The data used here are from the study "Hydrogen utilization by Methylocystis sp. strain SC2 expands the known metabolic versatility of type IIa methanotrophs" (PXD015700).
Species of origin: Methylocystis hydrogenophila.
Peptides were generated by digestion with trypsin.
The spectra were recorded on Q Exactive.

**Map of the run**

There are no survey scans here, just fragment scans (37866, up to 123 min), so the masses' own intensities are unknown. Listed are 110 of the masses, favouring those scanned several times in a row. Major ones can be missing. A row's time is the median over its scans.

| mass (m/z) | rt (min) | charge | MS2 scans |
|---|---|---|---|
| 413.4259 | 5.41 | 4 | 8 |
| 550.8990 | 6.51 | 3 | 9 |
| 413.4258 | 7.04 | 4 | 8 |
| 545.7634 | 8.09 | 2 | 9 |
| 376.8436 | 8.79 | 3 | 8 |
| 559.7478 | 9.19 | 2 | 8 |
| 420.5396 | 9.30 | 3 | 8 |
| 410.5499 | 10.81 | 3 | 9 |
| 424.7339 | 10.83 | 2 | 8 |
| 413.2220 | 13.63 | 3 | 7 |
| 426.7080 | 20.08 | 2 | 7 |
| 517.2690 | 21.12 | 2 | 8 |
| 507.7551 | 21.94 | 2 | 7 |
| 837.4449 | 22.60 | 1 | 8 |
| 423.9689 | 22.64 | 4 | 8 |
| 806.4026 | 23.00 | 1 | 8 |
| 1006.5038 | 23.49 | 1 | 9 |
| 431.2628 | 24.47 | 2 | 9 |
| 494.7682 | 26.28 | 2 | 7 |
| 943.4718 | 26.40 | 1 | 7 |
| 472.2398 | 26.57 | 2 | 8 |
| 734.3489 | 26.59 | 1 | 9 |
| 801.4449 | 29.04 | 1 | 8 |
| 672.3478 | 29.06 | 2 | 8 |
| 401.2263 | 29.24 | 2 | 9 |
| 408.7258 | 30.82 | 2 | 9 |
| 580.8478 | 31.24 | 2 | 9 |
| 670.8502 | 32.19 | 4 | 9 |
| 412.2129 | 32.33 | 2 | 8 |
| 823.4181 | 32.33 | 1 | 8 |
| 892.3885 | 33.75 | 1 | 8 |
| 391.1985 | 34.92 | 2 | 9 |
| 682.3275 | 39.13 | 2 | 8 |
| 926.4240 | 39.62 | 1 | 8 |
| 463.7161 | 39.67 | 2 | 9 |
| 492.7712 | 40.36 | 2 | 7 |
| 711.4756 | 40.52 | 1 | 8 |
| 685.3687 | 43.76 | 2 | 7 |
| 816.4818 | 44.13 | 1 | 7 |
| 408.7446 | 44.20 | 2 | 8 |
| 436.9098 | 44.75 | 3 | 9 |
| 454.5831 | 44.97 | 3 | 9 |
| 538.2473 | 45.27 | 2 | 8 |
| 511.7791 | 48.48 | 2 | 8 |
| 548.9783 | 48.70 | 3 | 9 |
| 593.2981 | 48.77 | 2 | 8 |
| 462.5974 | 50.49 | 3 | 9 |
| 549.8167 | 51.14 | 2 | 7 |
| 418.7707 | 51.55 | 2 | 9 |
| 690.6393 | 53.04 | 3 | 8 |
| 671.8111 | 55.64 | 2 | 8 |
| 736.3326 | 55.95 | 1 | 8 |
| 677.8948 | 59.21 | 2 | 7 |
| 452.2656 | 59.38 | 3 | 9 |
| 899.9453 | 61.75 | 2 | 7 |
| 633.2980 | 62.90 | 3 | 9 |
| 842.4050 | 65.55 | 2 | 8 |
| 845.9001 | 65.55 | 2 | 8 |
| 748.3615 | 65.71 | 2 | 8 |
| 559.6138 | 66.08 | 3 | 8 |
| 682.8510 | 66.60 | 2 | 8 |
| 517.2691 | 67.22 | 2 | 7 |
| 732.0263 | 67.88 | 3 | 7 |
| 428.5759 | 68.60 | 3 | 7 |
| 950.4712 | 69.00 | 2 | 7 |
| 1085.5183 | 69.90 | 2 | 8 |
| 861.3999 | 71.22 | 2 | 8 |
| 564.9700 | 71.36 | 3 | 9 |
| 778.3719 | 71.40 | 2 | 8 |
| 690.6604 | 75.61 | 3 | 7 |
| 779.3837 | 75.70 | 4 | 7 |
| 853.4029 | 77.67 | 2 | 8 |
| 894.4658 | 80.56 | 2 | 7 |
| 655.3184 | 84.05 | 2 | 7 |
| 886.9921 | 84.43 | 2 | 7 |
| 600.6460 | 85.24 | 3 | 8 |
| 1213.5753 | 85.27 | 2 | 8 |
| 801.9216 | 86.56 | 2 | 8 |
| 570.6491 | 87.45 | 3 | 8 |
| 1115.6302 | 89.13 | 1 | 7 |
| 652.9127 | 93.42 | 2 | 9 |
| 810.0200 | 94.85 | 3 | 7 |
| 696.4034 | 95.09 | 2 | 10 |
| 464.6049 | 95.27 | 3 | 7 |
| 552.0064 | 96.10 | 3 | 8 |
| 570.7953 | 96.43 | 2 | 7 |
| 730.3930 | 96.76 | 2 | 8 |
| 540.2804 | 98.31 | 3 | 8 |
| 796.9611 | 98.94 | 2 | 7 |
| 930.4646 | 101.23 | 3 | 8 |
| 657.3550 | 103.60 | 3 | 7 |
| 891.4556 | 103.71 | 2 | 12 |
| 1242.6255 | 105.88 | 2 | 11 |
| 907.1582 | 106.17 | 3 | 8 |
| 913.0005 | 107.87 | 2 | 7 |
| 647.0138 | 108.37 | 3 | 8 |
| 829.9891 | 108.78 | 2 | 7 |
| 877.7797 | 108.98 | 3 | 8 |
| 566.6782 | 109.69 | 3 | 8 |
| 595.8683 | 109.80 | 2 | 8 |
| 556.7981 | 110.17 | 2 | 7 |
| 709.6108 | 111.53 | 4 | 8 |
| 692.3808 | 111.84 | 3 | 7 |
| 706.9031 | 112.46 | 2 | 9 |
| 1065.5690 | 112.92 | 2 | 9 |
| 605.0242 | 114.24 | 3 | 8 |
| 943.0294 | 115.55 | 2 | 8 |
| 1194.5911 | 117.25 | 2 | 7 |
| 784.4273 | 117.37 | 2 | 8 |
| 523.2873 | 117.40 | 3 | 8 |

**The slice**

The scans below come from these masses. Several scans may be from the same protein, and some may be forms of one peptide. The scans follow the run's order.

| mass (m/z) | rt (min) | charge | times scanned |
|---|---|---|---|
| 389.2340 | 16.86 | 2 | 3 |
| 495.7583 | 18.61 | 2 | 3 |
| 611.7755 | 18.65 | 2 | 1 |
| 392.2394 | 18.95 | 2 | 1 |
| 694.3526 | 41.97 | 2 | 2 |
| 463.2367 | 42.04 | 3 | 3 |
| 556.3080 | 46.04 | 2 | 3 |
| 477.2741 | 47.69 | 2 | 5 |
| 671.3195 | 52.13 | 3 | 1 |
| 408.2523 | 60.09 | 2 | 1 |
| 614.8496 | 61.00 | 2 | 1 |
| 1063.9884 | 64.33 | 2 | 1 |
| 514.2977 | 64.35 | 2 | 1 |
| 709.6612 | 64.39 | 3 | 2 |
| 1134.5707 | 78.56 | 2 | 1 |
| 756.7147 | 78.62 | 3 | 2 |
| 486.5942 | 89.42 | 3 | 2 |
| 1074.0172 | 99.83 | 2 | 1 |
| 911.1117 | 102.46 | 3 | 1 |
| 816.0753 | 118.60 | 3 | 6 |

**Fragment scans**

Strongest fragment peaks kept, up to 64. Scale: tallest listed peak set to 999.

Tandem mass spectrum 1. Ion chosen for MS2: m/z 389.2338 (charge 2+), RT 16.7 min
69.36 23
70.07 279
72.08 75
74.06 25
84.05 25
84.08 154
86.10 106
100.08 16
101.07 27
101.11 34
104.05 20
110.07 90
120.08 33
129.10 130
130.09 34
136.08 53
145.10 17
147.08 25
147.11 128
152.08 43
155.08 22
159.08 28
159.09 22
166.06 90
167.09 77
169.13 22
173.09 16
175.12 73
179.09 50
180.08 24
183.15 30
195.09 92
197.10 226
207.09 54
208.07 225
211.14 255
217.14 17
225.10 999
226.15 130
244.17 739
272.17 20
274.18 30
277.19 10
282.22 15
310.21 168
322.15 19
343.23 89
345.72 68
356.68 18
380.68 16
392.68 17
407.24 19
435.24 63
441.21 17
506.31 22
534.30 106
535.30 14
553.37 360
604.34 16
Assignments: 147.11 -> y(1) +K; 244.17 -> y(2) +P; 343.23 -> y(3) +V; 553.37 -> y(5) +PL; 277.19 -> y(5)(2+); 345.72 -> y(6)(2+) +H; 225.10 -> b(2) +SH; 322.15 -> b(3) +P; 435.24 -> b(4) +L; 534.30 -> b(5) +V; 129.10 -> y(1)-H2O; 130.09 -> y(1)-NH3; 226.15 -> y(2)-H2O; 207.09 -> b(2)-H2O; 197.10 -> a(2); 407.24 -> a(4); 506.31 -> a(5); 183.15 -> int. PL-CO; 211.14 -> int. PL; 310.21 -> int. PLV; 70.07 -> imm(P); 72.08 -> imm(V); 84.08 -> imm(K-NH3); 86.10 -> imm(L/I); 101.11 -> imm(K); 110.07 -> imm(H)
Leading candidate: SHPLVPK
Reliability: confident, 99%
Other candidates: none
Source protein: Carbonic anhydrase (EHO51_14265, A0A3G8MAF1, Methylocystis rosea)

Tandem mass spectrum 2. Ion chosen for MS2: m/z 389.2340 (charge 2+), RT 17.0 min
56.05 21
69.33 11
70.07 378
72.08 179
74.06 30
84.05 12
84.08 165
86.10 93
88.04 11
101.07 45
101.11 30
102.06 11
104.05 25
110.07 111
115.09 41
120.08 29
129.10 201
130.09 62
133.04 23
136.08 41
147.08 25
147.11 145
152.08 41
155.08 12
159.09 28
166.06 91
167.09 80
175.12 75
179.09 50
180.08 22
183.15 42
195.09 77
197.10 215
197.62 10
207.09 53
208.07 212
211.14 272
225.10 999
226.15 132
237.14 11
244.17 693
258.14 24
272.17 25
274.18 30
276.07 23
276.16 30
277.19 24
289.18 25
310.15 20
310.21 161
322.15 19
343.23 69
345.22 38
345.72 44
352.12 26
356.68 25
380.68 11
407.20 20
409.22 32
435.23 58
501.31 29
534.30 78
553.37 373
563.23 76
The same precursor as scan 1 and at about the same time. Shared peaks include that scan's b(4), b(5), y(1), y(2), y(3), y(5), y(5)(2+) and y(6)(2+).
Assignments: 147.11 -> y(1) +K; 244.17 -> y(2) +P; 343.23 -> y(3) +V; 553.37 -> y(5) +PL; 277.19 -> y(5)(2+); 345.72 -> y(6)(2+) +H; 225.10 -> b(2) +SH; 322.15 -> b(3) +P; 435.23 -> b(4) +L; 534.30 -> b(5) +V; 129.10 -> y(1)-H2O; 130.09 -> y(1)-NH3; 226.15 -> y(2)-H2O; 207.09 -> b(2)-H2O; 197.10 -> a(2); 183.15 -> int. PL-CO; 211.14 -> int. PL; 310.21 -> int. PLV; 70.07 -> imm(P); 72.08 -> imm(V); 84.08 -> imm(K-NH3); 86.10 -> imm(L/I); 101.11 -> imm(K); 110.07 -> imm(H)
Leading candidate: SHPLVPK
Reliability: confident, 99%
Other candidates: none
Source protein: Carbonic anhydrase (EHO51_14265, A0A3G8MAF1, Methylocystis rosea)

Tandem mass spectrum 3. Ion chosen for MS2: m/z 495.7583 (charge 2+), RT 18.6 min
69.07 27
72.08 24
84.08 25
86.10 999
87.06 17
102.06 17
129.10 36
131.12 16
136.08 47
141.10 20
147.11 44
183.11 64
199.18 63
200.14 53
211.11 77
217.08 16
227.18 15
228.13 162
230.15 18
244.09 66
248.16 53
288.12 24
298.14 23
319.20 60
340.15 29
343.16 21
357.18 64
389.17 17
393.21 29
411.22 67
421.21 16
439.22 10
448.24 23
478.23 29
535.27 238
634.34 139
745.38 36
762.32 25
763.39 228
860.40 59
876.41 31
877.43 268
Assignments: 147.11 -> y(1) +K; 248.16 -> y(2) +T; 319.20 -> y(3) +A; 448.24 -> y(4) +E; 535.27 -> y(5) +S; 634.34 -> y(6) +V; 763.39 -> y(7) +E; 877.43 -> y(8) +N; 439.22 -> y(8)(2+); 228.13 -> b(2) +IN; 357.18 -> b(3) +E; 129.10 -> y(1)-H2O; 230.15 -> y(2)-H2O; 745.38 -> y(7)-H2O; 860.40 -> y(8)-NH3; 211.11 -> b(2)-NH3; 340.15 -> b(3)-NH3; 200.14 -> a(2); 217.08 -> int. SE; 244.09 -> int. NE; 288.12 -> int. SEA; 343.16 -> int. NEV; 389.17 -> int. SEAT; 72.08 -> imm(V); 84.08 -> imm(K-NH3); 86.10 -> imm(L/I); 87.06 -> imm(N); 102.06 -> imm(E)
Leading candidate: INEVSEATK
Reliability: confident, 99%
Other candidates: none
Source protein: Carbonic anhydrase (EHO51_14265, A0A3G8MAF1, Methylocystis rosea)

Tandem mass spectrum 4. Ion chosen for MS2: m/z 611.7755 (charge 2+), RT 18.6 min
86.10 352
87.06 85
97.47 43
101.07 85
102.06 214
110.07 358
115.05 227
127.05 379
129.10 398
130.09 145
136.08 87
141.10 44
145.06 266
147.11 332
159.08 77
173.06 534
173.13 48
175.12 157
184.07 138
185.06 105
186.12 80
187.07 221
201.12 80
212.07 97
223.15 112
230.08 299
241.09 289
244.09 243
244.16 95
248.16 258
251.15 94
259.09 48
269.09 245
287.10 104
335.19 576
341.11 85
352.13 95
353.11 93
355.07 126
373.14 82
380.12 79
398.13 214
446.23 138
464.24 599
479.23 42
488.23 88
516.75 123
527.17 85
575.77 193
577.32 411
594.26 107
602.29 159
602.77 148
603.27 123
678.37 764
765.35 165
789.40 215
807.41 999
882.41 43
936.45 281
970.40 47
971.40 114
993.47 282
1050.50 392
Assignments: 147.11 -> y(1) +K; 248.16 -> y(2) +T; 335.19 -> y(3) +S; 464.24 -> y(4) +E; 577.32 -> y(5) +I; 678.37 -> y(6) +T; 807.41 -> y(7) +E; 936.45 -> y(8) +E; 993.47 -> y(9) +G; 1050.50 -> y(10) +G; 173.06 -> b(2) +GD; 230.08 -> b(3) +G; 287.10 -> b(4) +G; 129.10 -> y(1)-H2O; 130.09 -> y(1)-NH3; 446.23 -> y(4)-H2O; 789.40 -> y(7)-H2O; 488.23 -> y(9)-H2O(2+); 516.75 -> y(10)-H2O(2+); 212.07 -> b(3)-H2O; 269.09 -> b(4)-H2O; 398.13 -> b(5)-H2O; 527.17 -> b(6)-H2O; 145.06 -> a(2); 602.77 -> parent-H2O(2+); 603.27 -> parent-NH3(2+); 87.06 -> int. GG-CO; 115.05 -> int. GG; 159.08 -> int. GE-CO; 187.07 -> int. GE; 244.09 -> int. GGE; 259.09 -> int. EE; 373.14 -> int. GGEE; 86.10 -> imm(L/I); 102.06 -> imm(E)
Leading candidate: GDGGEETIESTK
Reliability: confident, 99%
Other candidates: none
Source protein: DUF748 domain-containing protein (F7D13_03905, A0ABX6EF62, Methylocystis rosea)

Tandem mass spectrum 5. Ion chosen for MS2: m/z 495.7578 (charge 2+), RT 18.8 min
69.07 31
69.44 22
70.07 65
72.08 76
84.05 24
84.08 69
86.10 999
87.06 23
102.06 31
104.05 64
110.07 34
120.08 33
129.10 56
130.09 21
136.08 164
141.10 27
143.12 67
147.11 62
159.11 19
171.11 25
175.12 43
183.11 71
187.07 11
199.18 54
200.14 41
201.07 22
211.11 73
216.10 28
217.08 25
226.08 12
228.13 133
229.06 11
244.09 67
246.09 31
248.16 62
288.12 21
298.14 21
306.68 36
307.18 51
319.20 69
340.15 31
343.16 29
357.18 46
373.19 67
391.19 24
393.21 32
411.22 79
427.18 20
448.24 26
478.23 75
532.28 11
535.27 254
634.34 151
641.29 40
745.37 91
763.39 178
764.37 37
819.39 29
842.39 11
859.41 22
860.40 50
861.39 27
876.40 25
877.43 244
Same precursor as scan 3 and at about the same time. Shared peaks include scan 3's y(1), y(2), y(3), y(4), y(5), y(6), y(7) and y(8).
Assignments: 147.11 -> y(1) +K; 248.16 -> y(2) +T; 319.20 -> y(3) +A; 448.24 -> y(4) +E; 535.27 -> y(5) +S; 634.34 -> y(6) +V; 763.39 -> y(7) +E; 877.43 -> y(8) +N; 228.13 -> b(2) +IN; 357.18 -> b(3) +E; 129.10 -> y(1)-H2O; 130.09 -> y(1)-NH3; 745.37 -> y(7)-H2O; 373.19 -> y(7)-H2O(2+); 860.40 -> y(8)-NH3; 211.11 -> b(2)-NH3; 340.15 -> b(3)-NH3; 200.14 -> a(2); 216.10 -> int. NE-CO; 217.08 -> int. SE; 226.08 -> int. NE-H2O; 244.09 -> int. NE; 288.12 -> int. SEA; 343.16 -> int. NEV; 72.08 -> imm(V); 84.05 -> imm(E-H2O); 84.08 -> imm(K-NH3); 86.10 -> imm(L/I); 87.06 -> imm(N); 102.06 -> imm(E)
Leading candidate: INEVSEATK
Reliability: confident, 99%
Other candidates: none
Source protein: Carbonic anhydrase (EHO51_14265, A0A3G8MAF1, Methylocystis rosea)

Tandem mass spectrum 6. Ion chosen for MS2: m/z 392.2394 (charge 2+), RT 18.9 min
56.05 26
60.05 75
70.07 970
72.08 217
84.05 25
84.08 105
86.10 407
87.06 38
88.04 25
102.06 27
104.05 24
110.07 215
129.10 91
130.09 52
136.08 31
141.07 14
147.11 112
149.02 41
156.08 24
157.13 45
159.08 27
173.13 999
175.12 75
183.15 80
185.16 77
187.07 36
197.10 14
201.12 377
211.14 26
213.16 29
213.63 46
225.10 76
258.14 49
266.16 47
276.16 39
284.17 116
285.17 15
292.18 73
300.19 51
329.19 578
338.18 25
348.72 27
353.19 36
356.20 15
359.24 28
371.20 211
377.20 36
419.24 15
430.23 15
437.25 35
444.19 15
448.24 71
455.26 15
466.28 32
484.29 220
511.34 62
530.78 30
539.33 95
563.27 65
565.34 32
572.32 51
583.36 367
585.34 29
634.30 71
Assignments: 147.11 -> y(1) +K; 284.17 -> y(2) +H; 371.20 -> y(3) +S; 484.29 -> y(4) +I; 583.36 -> y(5) +V; 292.18 -> y(5)(2+); 348.72 -> y(6)(2+) +L; 201.12 -> b(2) +SL; 300.19 -> b(3) +V; 129.10 -> y(1)-H2O; 130.09 -> y(1)-NH3; 266.16 -> y(2)-H2O; 353.19 -> y(3)-H2O; 466.28 -> y(4)-H2O; 565.34 -> y(5)-H2O; 60.05 -> a(1); 173.13 -> a(2); 185.16 -> int. LV-CO; 197.10 -> int. SH-CO; 213.16 -> int. LV; 225.10 -> int. SH; 338.18 -> int. ISH; 437.25 -> int. VISH; 72.08 -> imm(V); 84.08 -> imm(K-NH3); 86.10 -> imm(L/I); 110.07 -> imm(H)
Leading candidate: SLVISHK
Reliability: confident, 99%
Other candidates: none
Source protein: Carbonic anhydrase (EHO51_14265, A0A3G8MAF1, Methylocystis rosea)

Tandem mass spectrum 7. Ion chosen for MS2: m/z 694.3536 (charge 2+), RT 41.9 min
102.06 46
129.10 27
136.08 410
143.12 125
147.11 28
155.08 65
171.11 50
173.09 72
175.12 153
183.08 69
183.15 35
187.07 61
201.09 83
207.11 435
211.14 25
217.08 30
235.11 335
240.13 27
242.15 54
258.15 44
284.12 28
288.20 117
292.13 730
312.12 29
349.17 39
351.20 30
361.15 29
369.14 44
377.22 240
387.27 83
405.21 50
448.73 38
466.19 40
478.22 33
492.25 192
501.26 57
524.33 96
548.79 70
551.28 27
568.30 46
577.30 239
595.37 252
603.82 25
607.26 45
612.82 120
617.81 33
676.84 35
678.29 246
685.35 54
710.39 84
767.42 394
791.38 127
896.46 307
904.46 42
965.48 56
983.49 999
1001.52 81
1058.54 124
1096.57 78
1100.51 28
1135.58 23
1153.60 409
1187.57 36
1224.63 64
Assignments: 175.12 -> y(1) +R; 288.20 -> y(2) +I; 387.27 -> y(3) +V; 524.33 -> y(4) +H; 595.37 -> y(5) +A; 710.39 -> y(6) +D; 767.42 -> y(7) +G; 896.46 -> y(8) +E; 448.73 -> y(8)(2+); 983.49 -> y(9) +S; 1096.57 -> y(10) +L; 548.79 -> y(10)(2+); 1153.60 -> y(11) +G; 577.30 -> y(11)(2+); 1224.63 -> y(12) +A; 612.82 -> y(12)(2+); 235.11 -> b(2) +YA; 292.13 -> b(3) +G; 405.21 -> b(4) +L; 492.25 -> b(5) +S; 1100.51 -> b(11); 965.48 -> y(9)-H2O; 1135.58 -> y(11)-H2O; 568.30 -> y(11)-H2O(2+); 603.82 -> y(12)-H2O(2+); 207.11 -> a(2); 377.22 -> a(4); 685.35 -> parent-H2O(2+); 143.12 -> int. GL-CO; 171.11 -> int. GL; 187.07 -> int. EG; 217.08 -> int. SE; 240.13 -> int. GLS-H2O; 242.15 -> int. AGL; 258.15 -> int. GLS; 102.06 -> imm(E); 136.08 -> imm(Y)
Leading candidate: YAGLSEGDAHVIR
Reliability: confident, 99%
Other candidates: none
Source protein: Carbonic anhydrase (EHO51_14265, A0A3G8MAF1, Methylocystis rosea)

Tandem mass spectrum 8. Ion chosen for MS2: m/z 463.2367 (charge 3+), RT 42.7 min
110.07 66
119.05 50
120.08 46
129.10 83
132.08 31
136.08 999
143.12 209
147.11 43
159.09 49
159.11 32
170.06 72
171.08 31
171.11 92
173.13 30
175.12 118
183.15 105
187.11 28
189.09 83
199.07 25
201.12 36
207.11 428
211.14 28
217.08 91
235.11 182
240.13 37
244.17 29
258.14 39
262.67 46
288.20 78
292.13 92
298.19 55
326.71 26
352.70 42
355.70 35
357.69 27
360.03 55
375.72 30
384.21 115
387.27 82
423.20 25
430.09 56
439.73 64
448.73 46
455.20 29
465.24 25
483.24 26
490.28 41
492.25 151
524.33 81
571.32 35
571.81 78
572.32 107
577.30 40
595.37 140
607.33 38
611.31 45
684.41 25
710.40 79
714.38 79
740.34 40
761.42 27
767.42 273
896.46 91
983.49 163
The same neutral mass as scan 7, at another charge. Recurring here: that scan's y(4), y(5), y(6), y(7), y(8), y(8)(2+), y(9) and y(11)(2+).
Assignments: 175.12 -> y(1) +R; 288.20 -> y(2) +I; 387.27 -> y(3) +V; 524.33 -> y(4) +H; 262.67 -> y(4)(2+); 595.37 -> y(5) +A; 298.19 -> y(5)(2+); 710.40 -> y(6) +D; 355.70 -> y(6)(2+); 767.42 -> y(7) +G; 384.21 -> y(7)(2+); 896.46 -> y(8) +E; 448.73 -> y(8)(2+); 983.49 -> y(9) +S; 577.30 -> y(11)(2+) +GL; 235.11 -> b(2) +YA; 292.13 -> b(3) +G; 492.25 -> b(5) +LS; 439.73 -> y(8)-H2O(2+); 483.24 -> y(9)-H2O(2+); 207.11 -> a(2); 143.12 -> int. GL-CO; 171.11 -> int. GL; 173.13 -> int. LS-CO; 189.09 -> int. SE-CO; 199.07 -> int. SE-H2O; 201.12 -> int. LS; 217.08 -> int. SE; 240.13 -> int. GLS-H2O; 258.14 -> int. GLS; 423.20 -> int. DAHV; 110.07 -> imm(H); 136.08 -> imm(Y)
Leading candidate: YAGLSEGDAHVIR
Reliability: confident, 99%
Other candidates: none
Source protein: Carbonic anhydrase (EHO51_14265, A0A3G8MAF1, Methylocystis rosea)

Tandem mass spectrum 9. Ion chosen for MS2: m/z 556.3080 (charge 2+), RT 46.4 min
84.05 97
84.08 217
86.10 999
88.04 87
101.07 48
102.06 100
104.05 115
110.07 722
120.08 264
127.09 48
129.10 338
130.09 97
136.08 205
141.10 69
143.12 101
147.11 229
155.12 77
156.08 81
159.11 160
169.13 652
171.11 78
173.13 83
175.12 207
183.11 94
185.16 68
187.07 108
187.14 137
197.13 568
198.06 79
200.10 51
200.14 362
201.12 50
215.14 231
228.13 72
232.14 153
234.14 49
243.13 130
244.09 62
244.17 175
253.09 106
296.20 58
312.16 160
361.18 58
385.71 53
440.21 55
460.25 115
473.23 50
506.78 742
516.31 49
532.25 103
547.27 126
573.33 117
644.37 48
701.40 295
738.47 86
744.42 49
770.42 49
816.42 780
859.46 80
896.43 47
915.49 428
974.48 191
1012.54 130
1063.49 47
Assignments: 175.12 -> y(1) +R; 232.14 -> y(2) +G; 361.18 -> y(3) +E; 460.25 -> y(4) +V; 573.33 -> y(5) +L; 644.37 -> y(6) +A; 701.40 -> y(7) +G; 816.42 -> y(8) +D; 915.49 -> y(9) +V; 1012.54 -> y(10) +P; 506.78 -> y(10)(2+); 197.13 -> b(2) +VP; 296.20 -> b(3) +V; 169.13 -> a(2); 187.07 -> int. EG; 244.09 -> int. DGA; 312.16 -> int. PVD; 440.21 -> int. PVDGA; 84.05 -> imm(E-H2O); 86.10 -> imm(L/I); 88.04 -> imm(D); 102.06 -> imm(E)
Leading candidate: VPVDGALVEGR
Reliability: confident, 99%
Other candidates: none
Source protein: Copper-translocating P-type ATPase (LMG27198_48360, A0A9W6LUU3, Methylocystis echinoides)

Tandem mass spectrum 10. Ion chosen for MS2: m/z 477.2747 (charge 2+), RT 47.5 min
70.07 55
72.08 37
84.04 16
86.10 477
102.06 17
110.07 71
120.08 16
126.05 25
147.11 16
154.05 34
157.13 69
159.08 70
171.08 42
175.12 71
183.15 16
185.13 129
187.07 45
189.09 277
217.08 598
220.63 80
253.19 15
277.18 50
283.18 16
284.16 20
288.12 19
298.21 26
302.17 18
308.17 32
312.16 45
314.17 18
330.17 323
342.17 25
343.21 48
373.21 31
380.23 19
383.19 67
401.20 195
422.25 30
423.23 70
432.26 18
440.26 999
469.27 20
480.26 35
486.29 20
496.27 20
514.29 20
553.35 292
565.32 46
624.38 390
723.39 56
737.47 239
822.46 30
Assignments: 175.12 -> y(1) +R; 343.21 -> y(3) +PA; 440.26 -> y(4) +P; 220.63 -> y(4)(2+); 553.35 -> y(5) +L; 277.18 -> y(5)(2+); 624.38 -> y(6) +A; 737.47 -> y(7) +L; 217.08 -> b(2) +SE; 330.17 -> b(3) +L; 401.20 -> b(4) +A; 514.29 -> b(5) +L; 422.25 -> y(4)-H2O; 423.23 -> y(4)-NH3; 312.16 -> b(3)-H2O; 383.19 -> b(4)-H2O; 496.27 -> b(5)-H2O; 189.09 -> a(2); 302.17 -> a(3); 373.21 -> a(4); 486.29 -> a(5); 157.13 -> int. LA-CO; 185.13 -> int. LA; 298.21 -> int. LAL; 314.17 -> int. ELA; 70.07 -> imm(P); 84.04 -> imm(E-H2O); 86.10 -> imm(L/I); 102.06 -> imm(E)
Leading candidate: SELALPPAR
Reliability: confident, 99%
Other candidates: none
Source protein: Carbonic anhydrase (EHO51_14265, A0A3G8MAF1, Methylocystis rosea)

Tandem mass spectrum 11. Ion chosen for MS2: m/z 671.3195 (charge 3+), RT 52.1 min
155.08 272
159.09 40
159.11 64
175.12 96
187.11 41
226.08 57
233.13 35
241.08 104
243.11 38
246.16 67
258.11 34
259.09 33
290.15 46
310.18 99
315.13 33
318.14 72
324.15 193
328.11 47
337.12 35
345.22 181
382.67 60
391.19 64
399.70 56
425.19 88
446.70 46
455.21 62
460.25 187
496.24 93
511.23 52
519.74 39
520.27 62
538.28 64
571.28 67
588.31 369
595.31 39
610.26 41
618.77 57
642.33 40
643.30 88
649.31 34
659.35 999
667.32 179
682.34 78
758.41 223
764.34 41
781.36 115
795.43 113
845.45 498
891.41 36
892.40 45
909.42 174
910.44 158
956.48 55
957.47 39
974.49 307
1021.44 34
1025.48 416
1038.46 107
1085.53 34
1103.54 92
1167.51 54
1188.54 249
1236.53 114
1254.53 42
Assignments: 175.12 -> y(1) +R; 246.16 -> y(2) +A; 345.22 -> y(3) +V; 460.25 -> y(4) +D; 588.31 -> y(5) +Q; 659.35 -> y(6) +A; 758.41 -> y(7) +V; 845.45 -> y(8) +S; 974.49 -> y(9) +E; 1103.54 -> y(10) +E; 324.15 -> b(2) +WH; 425.19 -> b(3) +T; 538.28 -> b(4) +I; 667.32 -> b(5) +E; 781.36 -> b(6) +N; 391.19 -> b(6)(2+); 909.42 -> b(7) +Q; 455.21 -> b(7)(2+); 1038.46 -> b(8) +E; 519.74 -> b(8)(2+); 1167.51 -> b(9) +E; 1254.53 -> b(10) +S; 571.28 -> y(5)-NH3; 642.33 -> y(6)-NH3; 956.48 -> y(9)-H2O; 957.47 -> y(9)-NH3; 1085.53 -> y(10)-H2O; 520.27 -> b(4)-H2O; 649.31 -> b(5)-H2O; 382.67 -> b(6)-NH3(2+); 891.41 -> b(7)-H2O; 892.40 -> b(7)-NH3; 446.70 -> b(7)-NH3(2+); 1021.44 -> b(8)-NH3; 511.23 -> b(8)-NH3(2+); 1236.53 -> b(10)-H2O; 618.77 -> b(10)-H2O(2+); 159.11 -> int. SV-CO; 187.11 -> int. SV; 241.08 -> int. EE-H2O; 243.11 -> int. NQ; 258.11 -> int. QE; 259.09 -> int. EE; 315.13 -> int. AQD; 159.09 -> imm(W)
Leading candidate: WHTIENQEESVAQDVAR
Reliability: confident, 98%
Other candidates: none
Source protein: Carbonic anhydrase (EHO51_14265, A0A3G8MAF1, Methylocystis rosea)
Apparently also in the isolation window: GPYDDLSVGEYK (2+, m/z 671.81): 155.08 -> b(2); 310.18 -> y(2); 318.14 -> b(3); 496.24 -> y(4); 595.31 -> y(5); 682.34 -> y(6); 795.43 -> y(7); 1025.48 -> y(9); 1188.54 -> y(10)

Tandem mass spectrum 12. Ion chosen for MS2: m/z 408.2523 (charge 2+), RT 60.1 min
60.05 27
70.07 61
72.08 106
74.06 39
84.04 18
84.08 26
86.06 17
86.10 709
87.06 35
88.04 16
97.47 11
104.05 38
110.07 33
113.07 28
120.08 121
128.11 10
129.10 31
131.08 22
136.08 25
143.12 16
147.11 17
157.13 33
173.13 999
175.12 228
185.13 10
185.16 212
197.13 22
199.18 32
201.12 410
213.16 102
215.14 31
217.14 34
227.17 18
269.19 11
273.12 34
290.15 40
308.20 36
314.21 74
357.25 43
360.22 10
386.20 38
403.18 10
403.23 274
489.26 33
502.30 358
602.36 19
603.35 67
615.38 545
Assignments: 175.12 -> y(1) +R; 403.23 -> y(3) +DI; 502.30 -> y(4) +V; 615.38 -> y(5) +L; 308.20 -> y(5)(2+); 201.12 -> b(2) +IS; 314.21 -> b(3) +L; 386.20 -> y(3)-NH3; 173.13 -> a(2); 185.16 -> int. LV-CO; 213.16 -> int. LV; 60.05 -> imm(S); 72.08 -> imm(V); 86.10 -> imm(L/I); 88.04 -> imm(D)
Leading candidate: ISLVDIR
Reliability: leaning, 65%
Other candidates: ISLVIDR (doubtful, 5%); anything else (doubtful, 30%)
The order of two neighbouring residues is in doubt.
Source protein: DUF4258 domain-containing protein (EHO51_06095, A0A3G8M2Y7, Methylocystis rosea), if the peptide is right

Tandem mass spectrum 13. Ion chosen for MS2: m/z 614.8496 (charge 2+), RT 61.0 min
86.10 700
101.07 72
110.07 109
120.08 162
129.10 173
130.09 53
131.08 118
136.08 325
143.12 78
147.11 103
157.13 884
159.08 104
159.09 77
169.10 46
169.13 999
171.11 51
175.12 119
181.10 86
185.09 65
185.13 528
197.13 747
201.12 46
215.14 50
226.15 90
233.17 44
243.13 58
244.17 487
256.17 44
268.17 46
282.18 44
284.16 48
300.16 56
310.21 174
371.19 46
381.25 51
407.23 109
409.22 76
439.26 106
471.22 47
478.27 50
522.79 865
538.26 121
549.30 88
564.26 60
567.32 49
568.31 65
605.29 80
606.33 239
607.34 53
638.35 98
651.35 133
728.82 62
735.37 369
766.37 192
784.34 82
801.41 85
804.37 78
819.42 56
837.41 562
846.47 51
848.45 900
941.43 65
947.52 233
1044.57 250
Assignments: 147.11 -> y(1) +K; 244.17 -> y(2) +P; 407.23 -> y(3) +Y; 478.27 -> y(4) +A; 549.30 -> y(5) +A; 606.33 -> y(6) +G; 735.37 -> y(7) +E; 848.45 -> y(8) +L; 947.52 -> y(9) +V; 1044.57 -> y(10) +P; 522.79 -> y(10)(2+); 185.13 -> b(2) +LA; 282.18 -> b(3) +P; 381.25 -> b(4) +V; 129.10 -> y(1)-H2O; 130.09 -> y(1)-NH3; 226.15 -> y(2)-H2O; 157.13 -> a(2); 169.10 -> int. AP; 169.13 -> int. PV-CO; 197.13 -> int. PV; 215.14 -> int. LE-CO; 243.13 -> int. LE; 268.17 -> int. APV; 300.16 -> int. LEG; 310.21 -> int. PVL; 371.19 -> int. LEGA; 439.26 -> int. PVLE; 86.10 -> imm(L/I); 136.08 -> imm(Y)
Leading candidate: LAPVLEGAAYPK
Reliability: confident, 99%
Other candidates: none
Source protein: DUF748 domain-containing protein (F7D13_03905, A0ABX6EF62, Methylocystis rosea)

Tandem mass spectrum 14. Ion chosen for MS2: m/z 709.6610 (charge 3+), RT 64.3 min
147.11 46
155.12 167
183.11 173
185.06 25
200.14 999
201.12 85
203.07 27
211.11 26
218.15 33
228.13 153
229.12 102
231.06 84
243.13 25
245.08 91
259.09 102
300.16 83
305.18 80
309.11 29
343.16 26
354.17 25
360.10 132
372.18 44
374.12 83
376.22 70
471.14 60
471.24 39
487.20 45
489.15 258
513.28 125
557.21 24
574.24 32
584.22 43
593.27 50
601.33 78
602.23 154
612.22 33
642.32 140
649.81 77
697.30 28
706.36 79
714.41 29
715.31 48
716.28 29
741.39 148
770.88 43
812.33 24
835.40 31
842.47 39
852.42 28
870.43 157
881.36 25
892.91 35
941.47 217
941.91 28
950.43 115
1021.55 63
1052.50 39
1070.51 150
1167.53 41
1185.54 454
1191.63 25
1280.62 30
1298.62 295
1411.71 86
Assignments: no assignments
Leading candidate: unidentified

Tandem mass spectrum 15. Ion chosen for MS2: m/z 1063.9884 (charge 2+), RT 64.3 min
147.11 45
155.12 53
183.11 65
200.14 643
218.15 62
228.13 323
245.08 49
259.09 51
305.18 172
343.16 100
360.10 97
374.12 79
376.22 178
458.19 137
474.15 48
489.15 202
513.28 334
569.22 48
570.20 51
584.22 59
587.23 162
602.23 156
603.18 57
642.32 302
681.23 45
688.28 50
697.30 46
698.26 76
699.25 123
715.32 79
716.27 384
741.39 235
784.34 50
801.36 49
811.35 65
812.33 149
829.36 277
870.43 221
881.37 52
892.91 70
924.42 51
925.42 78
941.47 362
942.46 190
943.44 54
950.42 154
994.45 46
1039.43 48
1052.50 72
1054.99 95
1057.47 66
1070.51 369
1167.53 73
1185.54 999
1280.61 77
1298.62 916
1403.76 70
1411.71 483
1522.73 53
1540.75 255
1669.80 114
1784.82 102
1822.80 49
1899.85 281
Assignments: no assignments
Leading candidate: unidentified

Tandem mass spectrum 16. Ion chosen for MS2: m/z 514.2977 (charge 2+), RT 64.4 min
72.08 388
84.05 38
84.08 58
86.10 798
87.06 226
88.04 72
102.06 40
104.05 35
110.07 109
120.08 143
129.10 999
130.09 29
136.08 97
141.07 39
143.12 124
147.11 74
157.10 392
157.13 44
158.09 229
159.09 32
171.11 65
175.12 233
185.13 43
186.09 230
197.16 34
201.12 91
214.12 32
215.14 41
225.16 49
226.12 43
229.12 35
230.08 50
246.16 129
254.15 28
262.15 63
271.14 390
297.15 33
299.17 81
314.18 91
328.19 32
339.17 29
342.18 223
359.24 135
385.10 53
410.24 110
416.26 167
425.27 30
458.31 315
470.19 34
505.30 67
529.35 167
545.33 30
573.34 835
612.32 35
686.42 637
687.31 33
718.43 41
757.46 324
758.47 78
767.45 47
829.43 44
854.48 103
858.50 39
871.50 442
Assignments: 175.12 -> y(1) +R; 246.16 -> y(2) +A; 359.24 -> y(3) +L; 458.31 -> y(4) +V; 573.34 -> y(5) +D; 686.42 -> y(6) +I; 757.46 -> y(7) +A; 871.50 -> y(8) +N; 157.10 -> b(2) +GV; 271.14 -> b(3) +N; 342.18 -> b(4) +A; 158.09 -> y(1)-NH3; 854.48 -> y(8)-NH3; 129.10 -> a(2); 314.18 -> a(4); 505.30 -> parent-H2O(2+); 157.13 -> int. AI-CO; 185.13 -> int. AI; 186.09 -> int. NA; 201.12 -> int. ID-CO; 214.12 -> int. VN; 229.12 -> int. ID; 299.17 -> int. NAI; 328.19 -> int. IDV; 72.08 -> imm(V); 86.10 -> imm(L/I); 87.06 -> imm(N); 88.04 -> imm(D)
Leading candidate: GVNAIDVLAR
Reliability: confident, 99%
Other candidates: none
Source protein: DUF748 domain-containing protein (F7D13_03905, A0ABX6EF62, Methylocystis rosea)

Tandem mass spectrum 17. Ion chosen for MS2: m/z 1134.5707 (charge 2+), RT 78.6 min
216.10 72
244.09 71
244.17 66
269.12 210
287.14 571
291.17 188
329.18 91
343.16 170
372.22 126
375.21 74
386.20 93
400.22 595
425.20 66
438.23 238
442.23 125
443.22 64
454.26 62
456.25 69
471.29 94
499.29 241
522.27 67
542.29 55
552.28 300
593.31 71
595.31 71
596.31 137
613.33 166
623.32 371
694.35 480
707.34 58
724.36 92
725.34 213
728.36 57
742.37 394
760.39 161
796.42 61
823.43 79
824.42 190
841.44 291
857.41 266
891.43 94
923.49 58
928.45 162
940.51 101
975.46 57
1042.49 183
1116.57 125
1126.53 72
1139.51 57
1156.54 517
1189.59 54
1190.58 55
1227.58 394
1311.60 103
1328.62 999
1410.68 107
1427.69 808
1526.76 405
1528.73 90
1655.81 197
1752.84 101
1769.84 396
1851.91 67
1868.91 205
Assignments: 291.17 -> y(3) +GSK; 438.23 -> y(4) +F; 552.28 -> y(5) +N; 623.32 -> y(6) +A; 694.35 -> y(7) +A; 857.41 -> y(8) +Y; 928.45 -> y(9) +A; 1042.49 -> y(10) +N; 1156.54 -> y(11) +N; 1227.58 -> y(12) +A; 1328.62 -> y(13) +T; 1427.69 -> y(14) +V; 1526.76 -> y(15) +V; 1655.81 -> y(16) +E; 1769.84 -> y(17) +N; 1868.91 -> y(18) +V; 287.14 -> b(3) +ASQ; 400.22 -> b(4) +I; 499.29 -> b(5) +V; 613.33 -> b(6) +N; 742.37 -> b(7) +E; 841.44 -> b(8) +V; 940.51 -> b(9) +V; 1139.51 -> y(11)-NH3; 1311.60 -> y(13)-NH3; 1410.68 -> y(14)-NH3; 269.12 -> b(3)-H2O; 595.31 -> b(6)-H2O; 596.31 -> b(6)-NH3; 724.36 -> b(7)-H2O; 725.34 -> b(7)-NH3; 823.43 -> b(8)-H2O; 824.42 -> b(8)-NH3; 923.49 -> b(9)-NH3; 372.22 -> a(4); 471.29 -> a(5); 216.10 -> int. SQ; 244.09 -> int. NE; 329.18 -> int. SQI; 343.16 -> int. VNE; 386.20 -> int. VTAN; 442.23 -> int. VNEV; 456.25 -> int. IVNE
Leading candidate: ASQIVNEVVTANNAYAANFGSK
Reliability: confident, 99%
Other candidates: none
Source protein: Carbonic anhydrase (EHO51_14265, A0A3G8MAF1, Methylocystis rosea)

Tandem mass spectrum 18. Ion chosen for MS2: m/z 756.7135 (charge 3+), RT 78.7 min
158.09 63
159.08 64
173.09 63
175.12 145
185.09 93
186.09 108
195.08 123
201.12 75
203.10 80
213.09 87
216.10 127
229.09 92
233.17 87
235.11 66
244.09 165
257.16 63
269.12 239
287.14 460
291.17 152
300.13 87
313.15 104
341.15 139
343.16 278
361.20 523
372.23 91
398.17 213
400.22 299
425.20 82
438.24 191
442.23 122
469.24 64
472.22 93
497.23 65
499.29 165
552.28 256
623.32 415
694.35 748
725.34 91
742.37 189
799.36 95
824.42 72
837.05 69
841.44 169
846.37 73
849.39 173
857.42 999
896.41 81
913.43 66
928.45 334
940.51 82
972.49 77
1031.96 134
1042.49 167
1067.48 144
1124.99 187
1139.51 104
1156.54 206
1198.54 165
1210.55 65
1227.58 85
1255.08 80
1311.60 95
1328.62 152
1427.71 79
Same neutral mass as scan 17, at another charge and at about the same time. The peaks in common include scan 17's y(7), y(8), y(9), y(10), y(11), y(12), y(13) and y(14).
Assignments: 291.17 -> y(3) +GSK; 438.24 -> y(4) +F; 552.28 -> y(5) +N; 623.32 -> y(6) +A; 694.35 -> y(7) +A; 857.42 -> y(8) +Y; 928.45 -> y(9) +A; 1042.49 -> y(10) +N; 1156.54 -> y(11) +N; 1227.58 -> y(12) +A; 1328.62 -> y(13) +T; 1427.71 -> y(14) +V; 159.08 -> b(2) +AS; 287.14 -> b(3) +Q; 400.22 -> b(4) +I; 499.29 -> b(5) +V; 742.37 -> b(7) +NE; 841.44 -> b(8) +V; 940.51 -> b(9) +V; 1139.51 -> y(11)-NH3; 1210.55 -> y(12)-NH3; 1311.60 -> y(13)-NH3; 269.12 -> b(3)-H2O; 725.34 -> b(7)-NH3; 824.42 -> b(8)-NH3; 372.23 -> a(4); 158.09 -> int. AN-CO; 173.09 -> int. TA; 186.09 -> int. AN; 201.12 -> int. VT; 216.10 -> int. SQ; 229.09 -> int. NN; 235.11 -> int. AY; 244.09 -> int. NE; 300.13 -> int. ANN; 343.16 -> int. VNE; 442.23 -> int. VNEV
Leading candidate: ASQIVNEVVTANNAYAANFGSK
Reliability: confident, 99%
Other candidates: none
Source protein: Carbonic anhydrase (EHO51_14265, A0A3G8MAF1, Methylocystis rosea)

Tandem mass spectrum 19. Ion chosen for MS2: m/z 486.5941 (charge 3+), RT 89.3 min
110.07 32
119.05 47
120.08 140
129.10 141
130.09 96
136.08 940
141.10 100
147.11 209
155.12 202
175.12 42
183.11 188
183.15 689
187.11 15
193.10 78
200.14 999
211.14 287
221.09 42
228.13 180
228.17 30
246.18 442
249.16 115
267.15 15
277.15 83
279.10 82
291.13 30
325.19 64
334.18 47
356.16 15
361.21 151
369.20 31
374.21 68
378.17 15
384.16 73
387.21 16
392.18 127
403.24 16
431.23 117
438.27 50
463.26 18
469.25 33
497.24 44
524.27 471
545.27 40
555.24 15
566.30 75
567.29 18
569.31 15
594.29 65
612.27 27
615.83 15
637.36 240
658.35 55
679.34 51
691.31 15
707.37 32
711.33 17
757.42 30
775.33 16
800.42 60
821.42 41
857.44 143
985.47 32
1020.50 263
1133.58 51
Assignments: 147.11 -> y(1) +K; 246.18 -> y(2) +V; 361.21 -> y(3) +D; 524.27 -> y(4) +Y; 637.36 -> y(5) +I; 800.42 -> y(6) +Y; 857.44 -> y(7) +G; 1020.50 -> y(8) +Y; 1133.58 -> y(9) +I; 615.83 -> y(10)(2+) +P; 228.13 -> b(2) +NI; 325.19 -> b(3) +P; 438.27 -> b(4) +I; 658.35 -> b(6) +YG; 821.42 -> b(7) +Y; 129.10 -> y(1)-H2O; 130.09 -> y(1)-NH3; 228.17 -> y(2)-H2O; 200.14 -> a(2); 183.15 -> int. IP-CO; 193.10 -> int. YG-CO; 211.14 -> int. IP; 221.09 -> int. YG; 249.16 -> int. IY-CO; 277.15 -> int. IY; 279.10 -> int. YD; 334.18 -> int. IYG; 374.21 -> int. PIY; 378.17 -> int. YDV; 384.16 -> int. YGY; 392.18 -> int. IYD; 431.23 -> int. PIYG; 497.24 -> int. IYGY; 555.24 -> int. YIYD; 594.29 -> int. PIYGY; 707.37 -> int. PIYGYI; 136.08 -> imm(Y)
Leading candidate: NIPIYGYIYDVK
Reliability: confident, 99%
Other candidates: none
Source protein: Carbonic anhydrase (EHO51_14265, A0A3G8MAF1, Methylocystis rosea)

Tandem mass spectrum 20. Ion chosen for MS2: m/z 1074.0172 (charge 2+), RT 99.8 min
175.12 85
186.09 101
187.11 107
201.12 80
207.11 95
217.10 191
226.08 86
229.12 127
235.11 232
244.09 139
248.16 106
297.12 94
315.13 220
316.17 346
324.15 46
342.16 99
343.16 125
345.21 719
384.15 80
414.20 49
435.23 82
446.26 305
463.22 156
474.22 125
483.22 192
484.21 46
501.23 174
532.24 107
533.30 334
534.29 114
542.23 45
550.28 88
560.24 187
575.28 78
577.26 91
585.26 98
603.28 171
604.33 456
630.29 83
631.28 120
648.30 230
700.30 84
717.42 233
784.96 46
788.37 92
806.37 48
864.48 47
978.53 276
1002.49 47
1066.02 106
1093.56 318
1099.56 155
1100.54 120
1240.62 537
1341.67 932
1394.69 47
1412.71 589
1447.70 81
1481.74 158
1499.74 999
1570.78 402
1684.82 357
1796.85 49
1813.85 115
Assignments: no assignments
Leading candidate: unknown

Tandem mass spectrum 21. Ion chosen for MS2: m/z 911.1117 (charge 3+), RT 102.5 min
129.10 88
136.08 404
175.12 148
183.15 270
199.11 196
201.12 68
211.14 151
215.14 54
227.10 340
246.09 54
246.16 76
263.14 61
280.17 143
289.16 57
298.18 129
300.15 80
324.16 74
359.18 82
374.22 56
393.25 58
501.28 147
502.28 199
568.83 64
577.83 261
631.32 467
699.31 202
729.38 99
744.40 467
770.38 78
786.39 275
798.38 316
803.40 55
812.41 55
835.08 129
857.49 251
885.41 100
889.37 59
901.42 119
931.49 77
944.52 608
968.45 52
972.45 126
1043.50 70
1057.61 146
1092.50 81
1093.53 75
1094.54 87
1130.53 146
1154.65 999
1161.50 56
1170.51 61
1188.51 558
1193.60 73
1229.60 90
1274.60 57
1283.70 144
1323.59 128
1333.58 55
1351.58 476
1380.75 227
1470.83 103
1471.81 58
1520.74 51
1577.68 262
Assignments: 175.12 -> y(1) +R; 246.16 -> y(2) +A; 374.22 -> y(3) +Q; 502.28 -> y(4) +Q; 631.32 -> y(5) +E; 744.40 -> y(6) +L; 857.49 -> y(7) +L; 944.52 -> y(8) +S; 1057.61 -> y(9) +L; 1154.65 -> y(10) +P; 577.83 -> y(10)(2+); 1283.70 -> y(11) +E; 1380.75 -> y(12) +P; 300.15 -> b(3) +DAI; 699.31 -> b(6) +FDH; 798.38 -> b(7) +V; 885.41 -> b(8) +S; 1188.51 -> b(11) +TSD; 1351.58 -> b(12) +Y; 1577.68 -> b(14) +PE; 568.83 -> y(10)-H2O(2+); 968.45 -> b(9)-H2O; 1170.51 -> b(11)-H2O; 1333.58 -> b(12)-H2O; 770.38 -> a(7); 1323.59 -> a(12); 183.15 -> int. PL-CO; 199.11 -> int. PE-CO; 201.12 -> int. LS; 211.14 -> int. PL; 227.10 -> int. PE; 280.17 -> int. PLS-H2O; 298.18 -> int. PLS; 324.16 -> int. PEP; 136.08 -> imm(Y)
Leading candidate: DAIFDHVSTSDYPEPLSLLEQQAR
Reliability: confident, 99%
Other candidates: none
Source protein: Class I SAM-dependent methyltransferase (F7D13_11825, A0ABX6EJ91, Methylocystis rosea)

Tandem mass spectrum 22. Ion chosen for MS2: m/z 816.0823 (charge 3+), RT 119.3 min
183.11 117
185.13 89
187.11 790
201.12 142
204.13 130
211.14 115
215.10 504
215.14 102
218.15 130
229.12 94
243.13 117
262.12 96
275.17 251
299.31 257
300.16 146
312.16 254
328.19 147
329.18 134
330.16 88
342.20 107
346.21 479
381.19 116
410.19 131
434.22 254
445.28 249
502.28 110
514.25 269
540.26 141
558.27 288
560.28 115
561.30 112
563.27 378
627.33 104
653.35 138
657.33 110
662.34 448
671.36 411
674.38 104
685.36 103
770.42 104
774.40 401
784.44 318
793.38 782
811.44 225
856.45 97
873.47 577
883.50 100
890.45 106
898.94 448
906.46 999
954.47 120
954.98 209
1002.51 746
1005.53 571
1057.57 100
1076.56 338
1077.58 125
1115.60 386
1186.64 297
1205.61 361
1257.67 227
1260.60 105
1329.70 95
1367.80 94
Assignments: 204.13 -> y(2) +GK; 275.17 -> y(3) +A; 346.21 -> y(4) +A; 445.28 -> y(5) +V; 774.40 -> y(8) +DDV; 873.47 -> y(9) +V; 1002.51 -> y(10) +E; 1115.60 -> y(11) +I; 1186.64 -> y(12) +A; 1257.67 -> y(13) +A; 215.10 -> b(2) +DV; 328.19 -> b(3) +L; 514.25 -> b(5) +DA; 627.33 -> b(6) +L; 1260.60 -> b(12); 329.18 -> y(4)-NH3; 856.45 -> y(9)-NH3; 187.11 -> a(2); 300.16 -> int. LDA; 342.20 -> int. IEV
Leading candidate: DVLDALQSFEAAAIEVDDVVAAGK
Reliability: confident, 99%
Other candidates: none
Source protein: a variant or close relative of DUF748 domain-containing protein (F7D13_03905, A0ABX6EF62, Methylocystis rosea)

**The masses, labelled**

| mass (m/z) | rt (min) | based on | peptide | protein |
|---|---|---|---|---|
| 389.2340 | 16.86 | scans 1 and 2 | SHPLVPK | Carbonic anhydrase (A0A3G8MAF1) |
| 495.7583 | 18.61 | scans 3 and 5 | INEVSEATK | Carbonic anhydrase (A0A3G8MAF1) |
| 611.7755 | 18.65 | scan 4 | GDGGEETIESTK | DUF748 domain-containing protein (A0ABX6EF62) |
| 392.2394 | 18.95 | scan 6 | SLVISHK | Carbonic anhydrase (A0A3G8MAF1) |
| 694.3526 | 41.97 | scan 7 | YAGLSEGDAHVIR | Carbonic anhydrase (A0A3G8MAF1) |
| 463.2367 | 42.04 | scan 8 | YAGLSEGDAHVIR | Carbonic anhydrase (A0A3G8MAF1) |
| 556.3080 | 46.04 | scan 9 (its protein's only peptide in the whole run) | VPVDGALVEGR | Copper-translocating P-type ATPase (A0A9W6LUU3) (rests on one peptide) |
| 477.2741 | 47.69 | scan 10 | SELALPPAR | Carbonic anhydrase (A0A3G8MAF1) |
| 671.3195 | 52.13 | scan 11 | WHTIENQEESVAQDVAR | Carbonic anhydrase (A0A3G8MAF1) |
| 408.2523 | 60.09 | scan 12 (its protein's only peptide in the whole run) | ISLVDIR (uncertain) | DUF4258 domain-containing protein (A0A3G8M2Y7), if the peptide is right (rests on one peptide) |
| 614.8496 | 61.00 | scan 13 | LAPVLEGAAYPK | DUF748 domain-containing protein (A0ABX6EF62) |
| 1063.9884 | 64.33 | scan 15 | unlabelled | - |
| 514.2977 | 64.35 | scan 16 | GVNAIDVLAR | DUF748 domain-containing protein (A0ABX6EF62) |
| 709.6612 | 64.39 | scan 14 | unlabelled | - |
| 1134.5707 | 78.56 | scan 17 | ASQIVNEVVTANNAYAANFGSK | Carbonic anhydrase (A0A3G8MAF1) |
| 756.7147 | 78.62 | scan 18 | ASQIVNEVVTANNAYAANFGSK | Carbonic anhydrase (A0A3G8MAF1) |
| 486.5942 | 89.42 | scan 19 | NIPIYGYIYDVK | Carbonic anhydrase (A0A3G8MAF1) |
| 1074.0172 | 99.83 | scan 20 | unlabelled | - |
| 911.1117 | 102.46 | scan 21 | DAIFDHVSTSDYPEPLSLLEQQAR | Class I SAM-dependent methyltransferase (A0ABX6EJ91) |
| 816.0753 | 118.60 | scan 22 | DVLDALQSFEAAAIEVDDVVAAGK | a variant or close relative of DUF748 domain-containing protein (A0ABX6EF62) |

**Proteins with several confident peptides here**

- Scans 1, 2, 3, 5, 6, 7, 8, 10, 11, 17, 18 and 19: 8 peptides of Carbonic anhydrase (EHO51_14265, A0A3G8MAF1, Methylocystis rosea). These scans cover residues 2-32, 49-61, 74-80, 140-156, 159-177 and 181-189 of its 194 residues.
- Scans 4, 13, 16 and 22: 4 peptides of DUF748 domain-containing protein (F7D13_03905, A0ABX6EF62, Methylocystis rosea) or of its close relatives.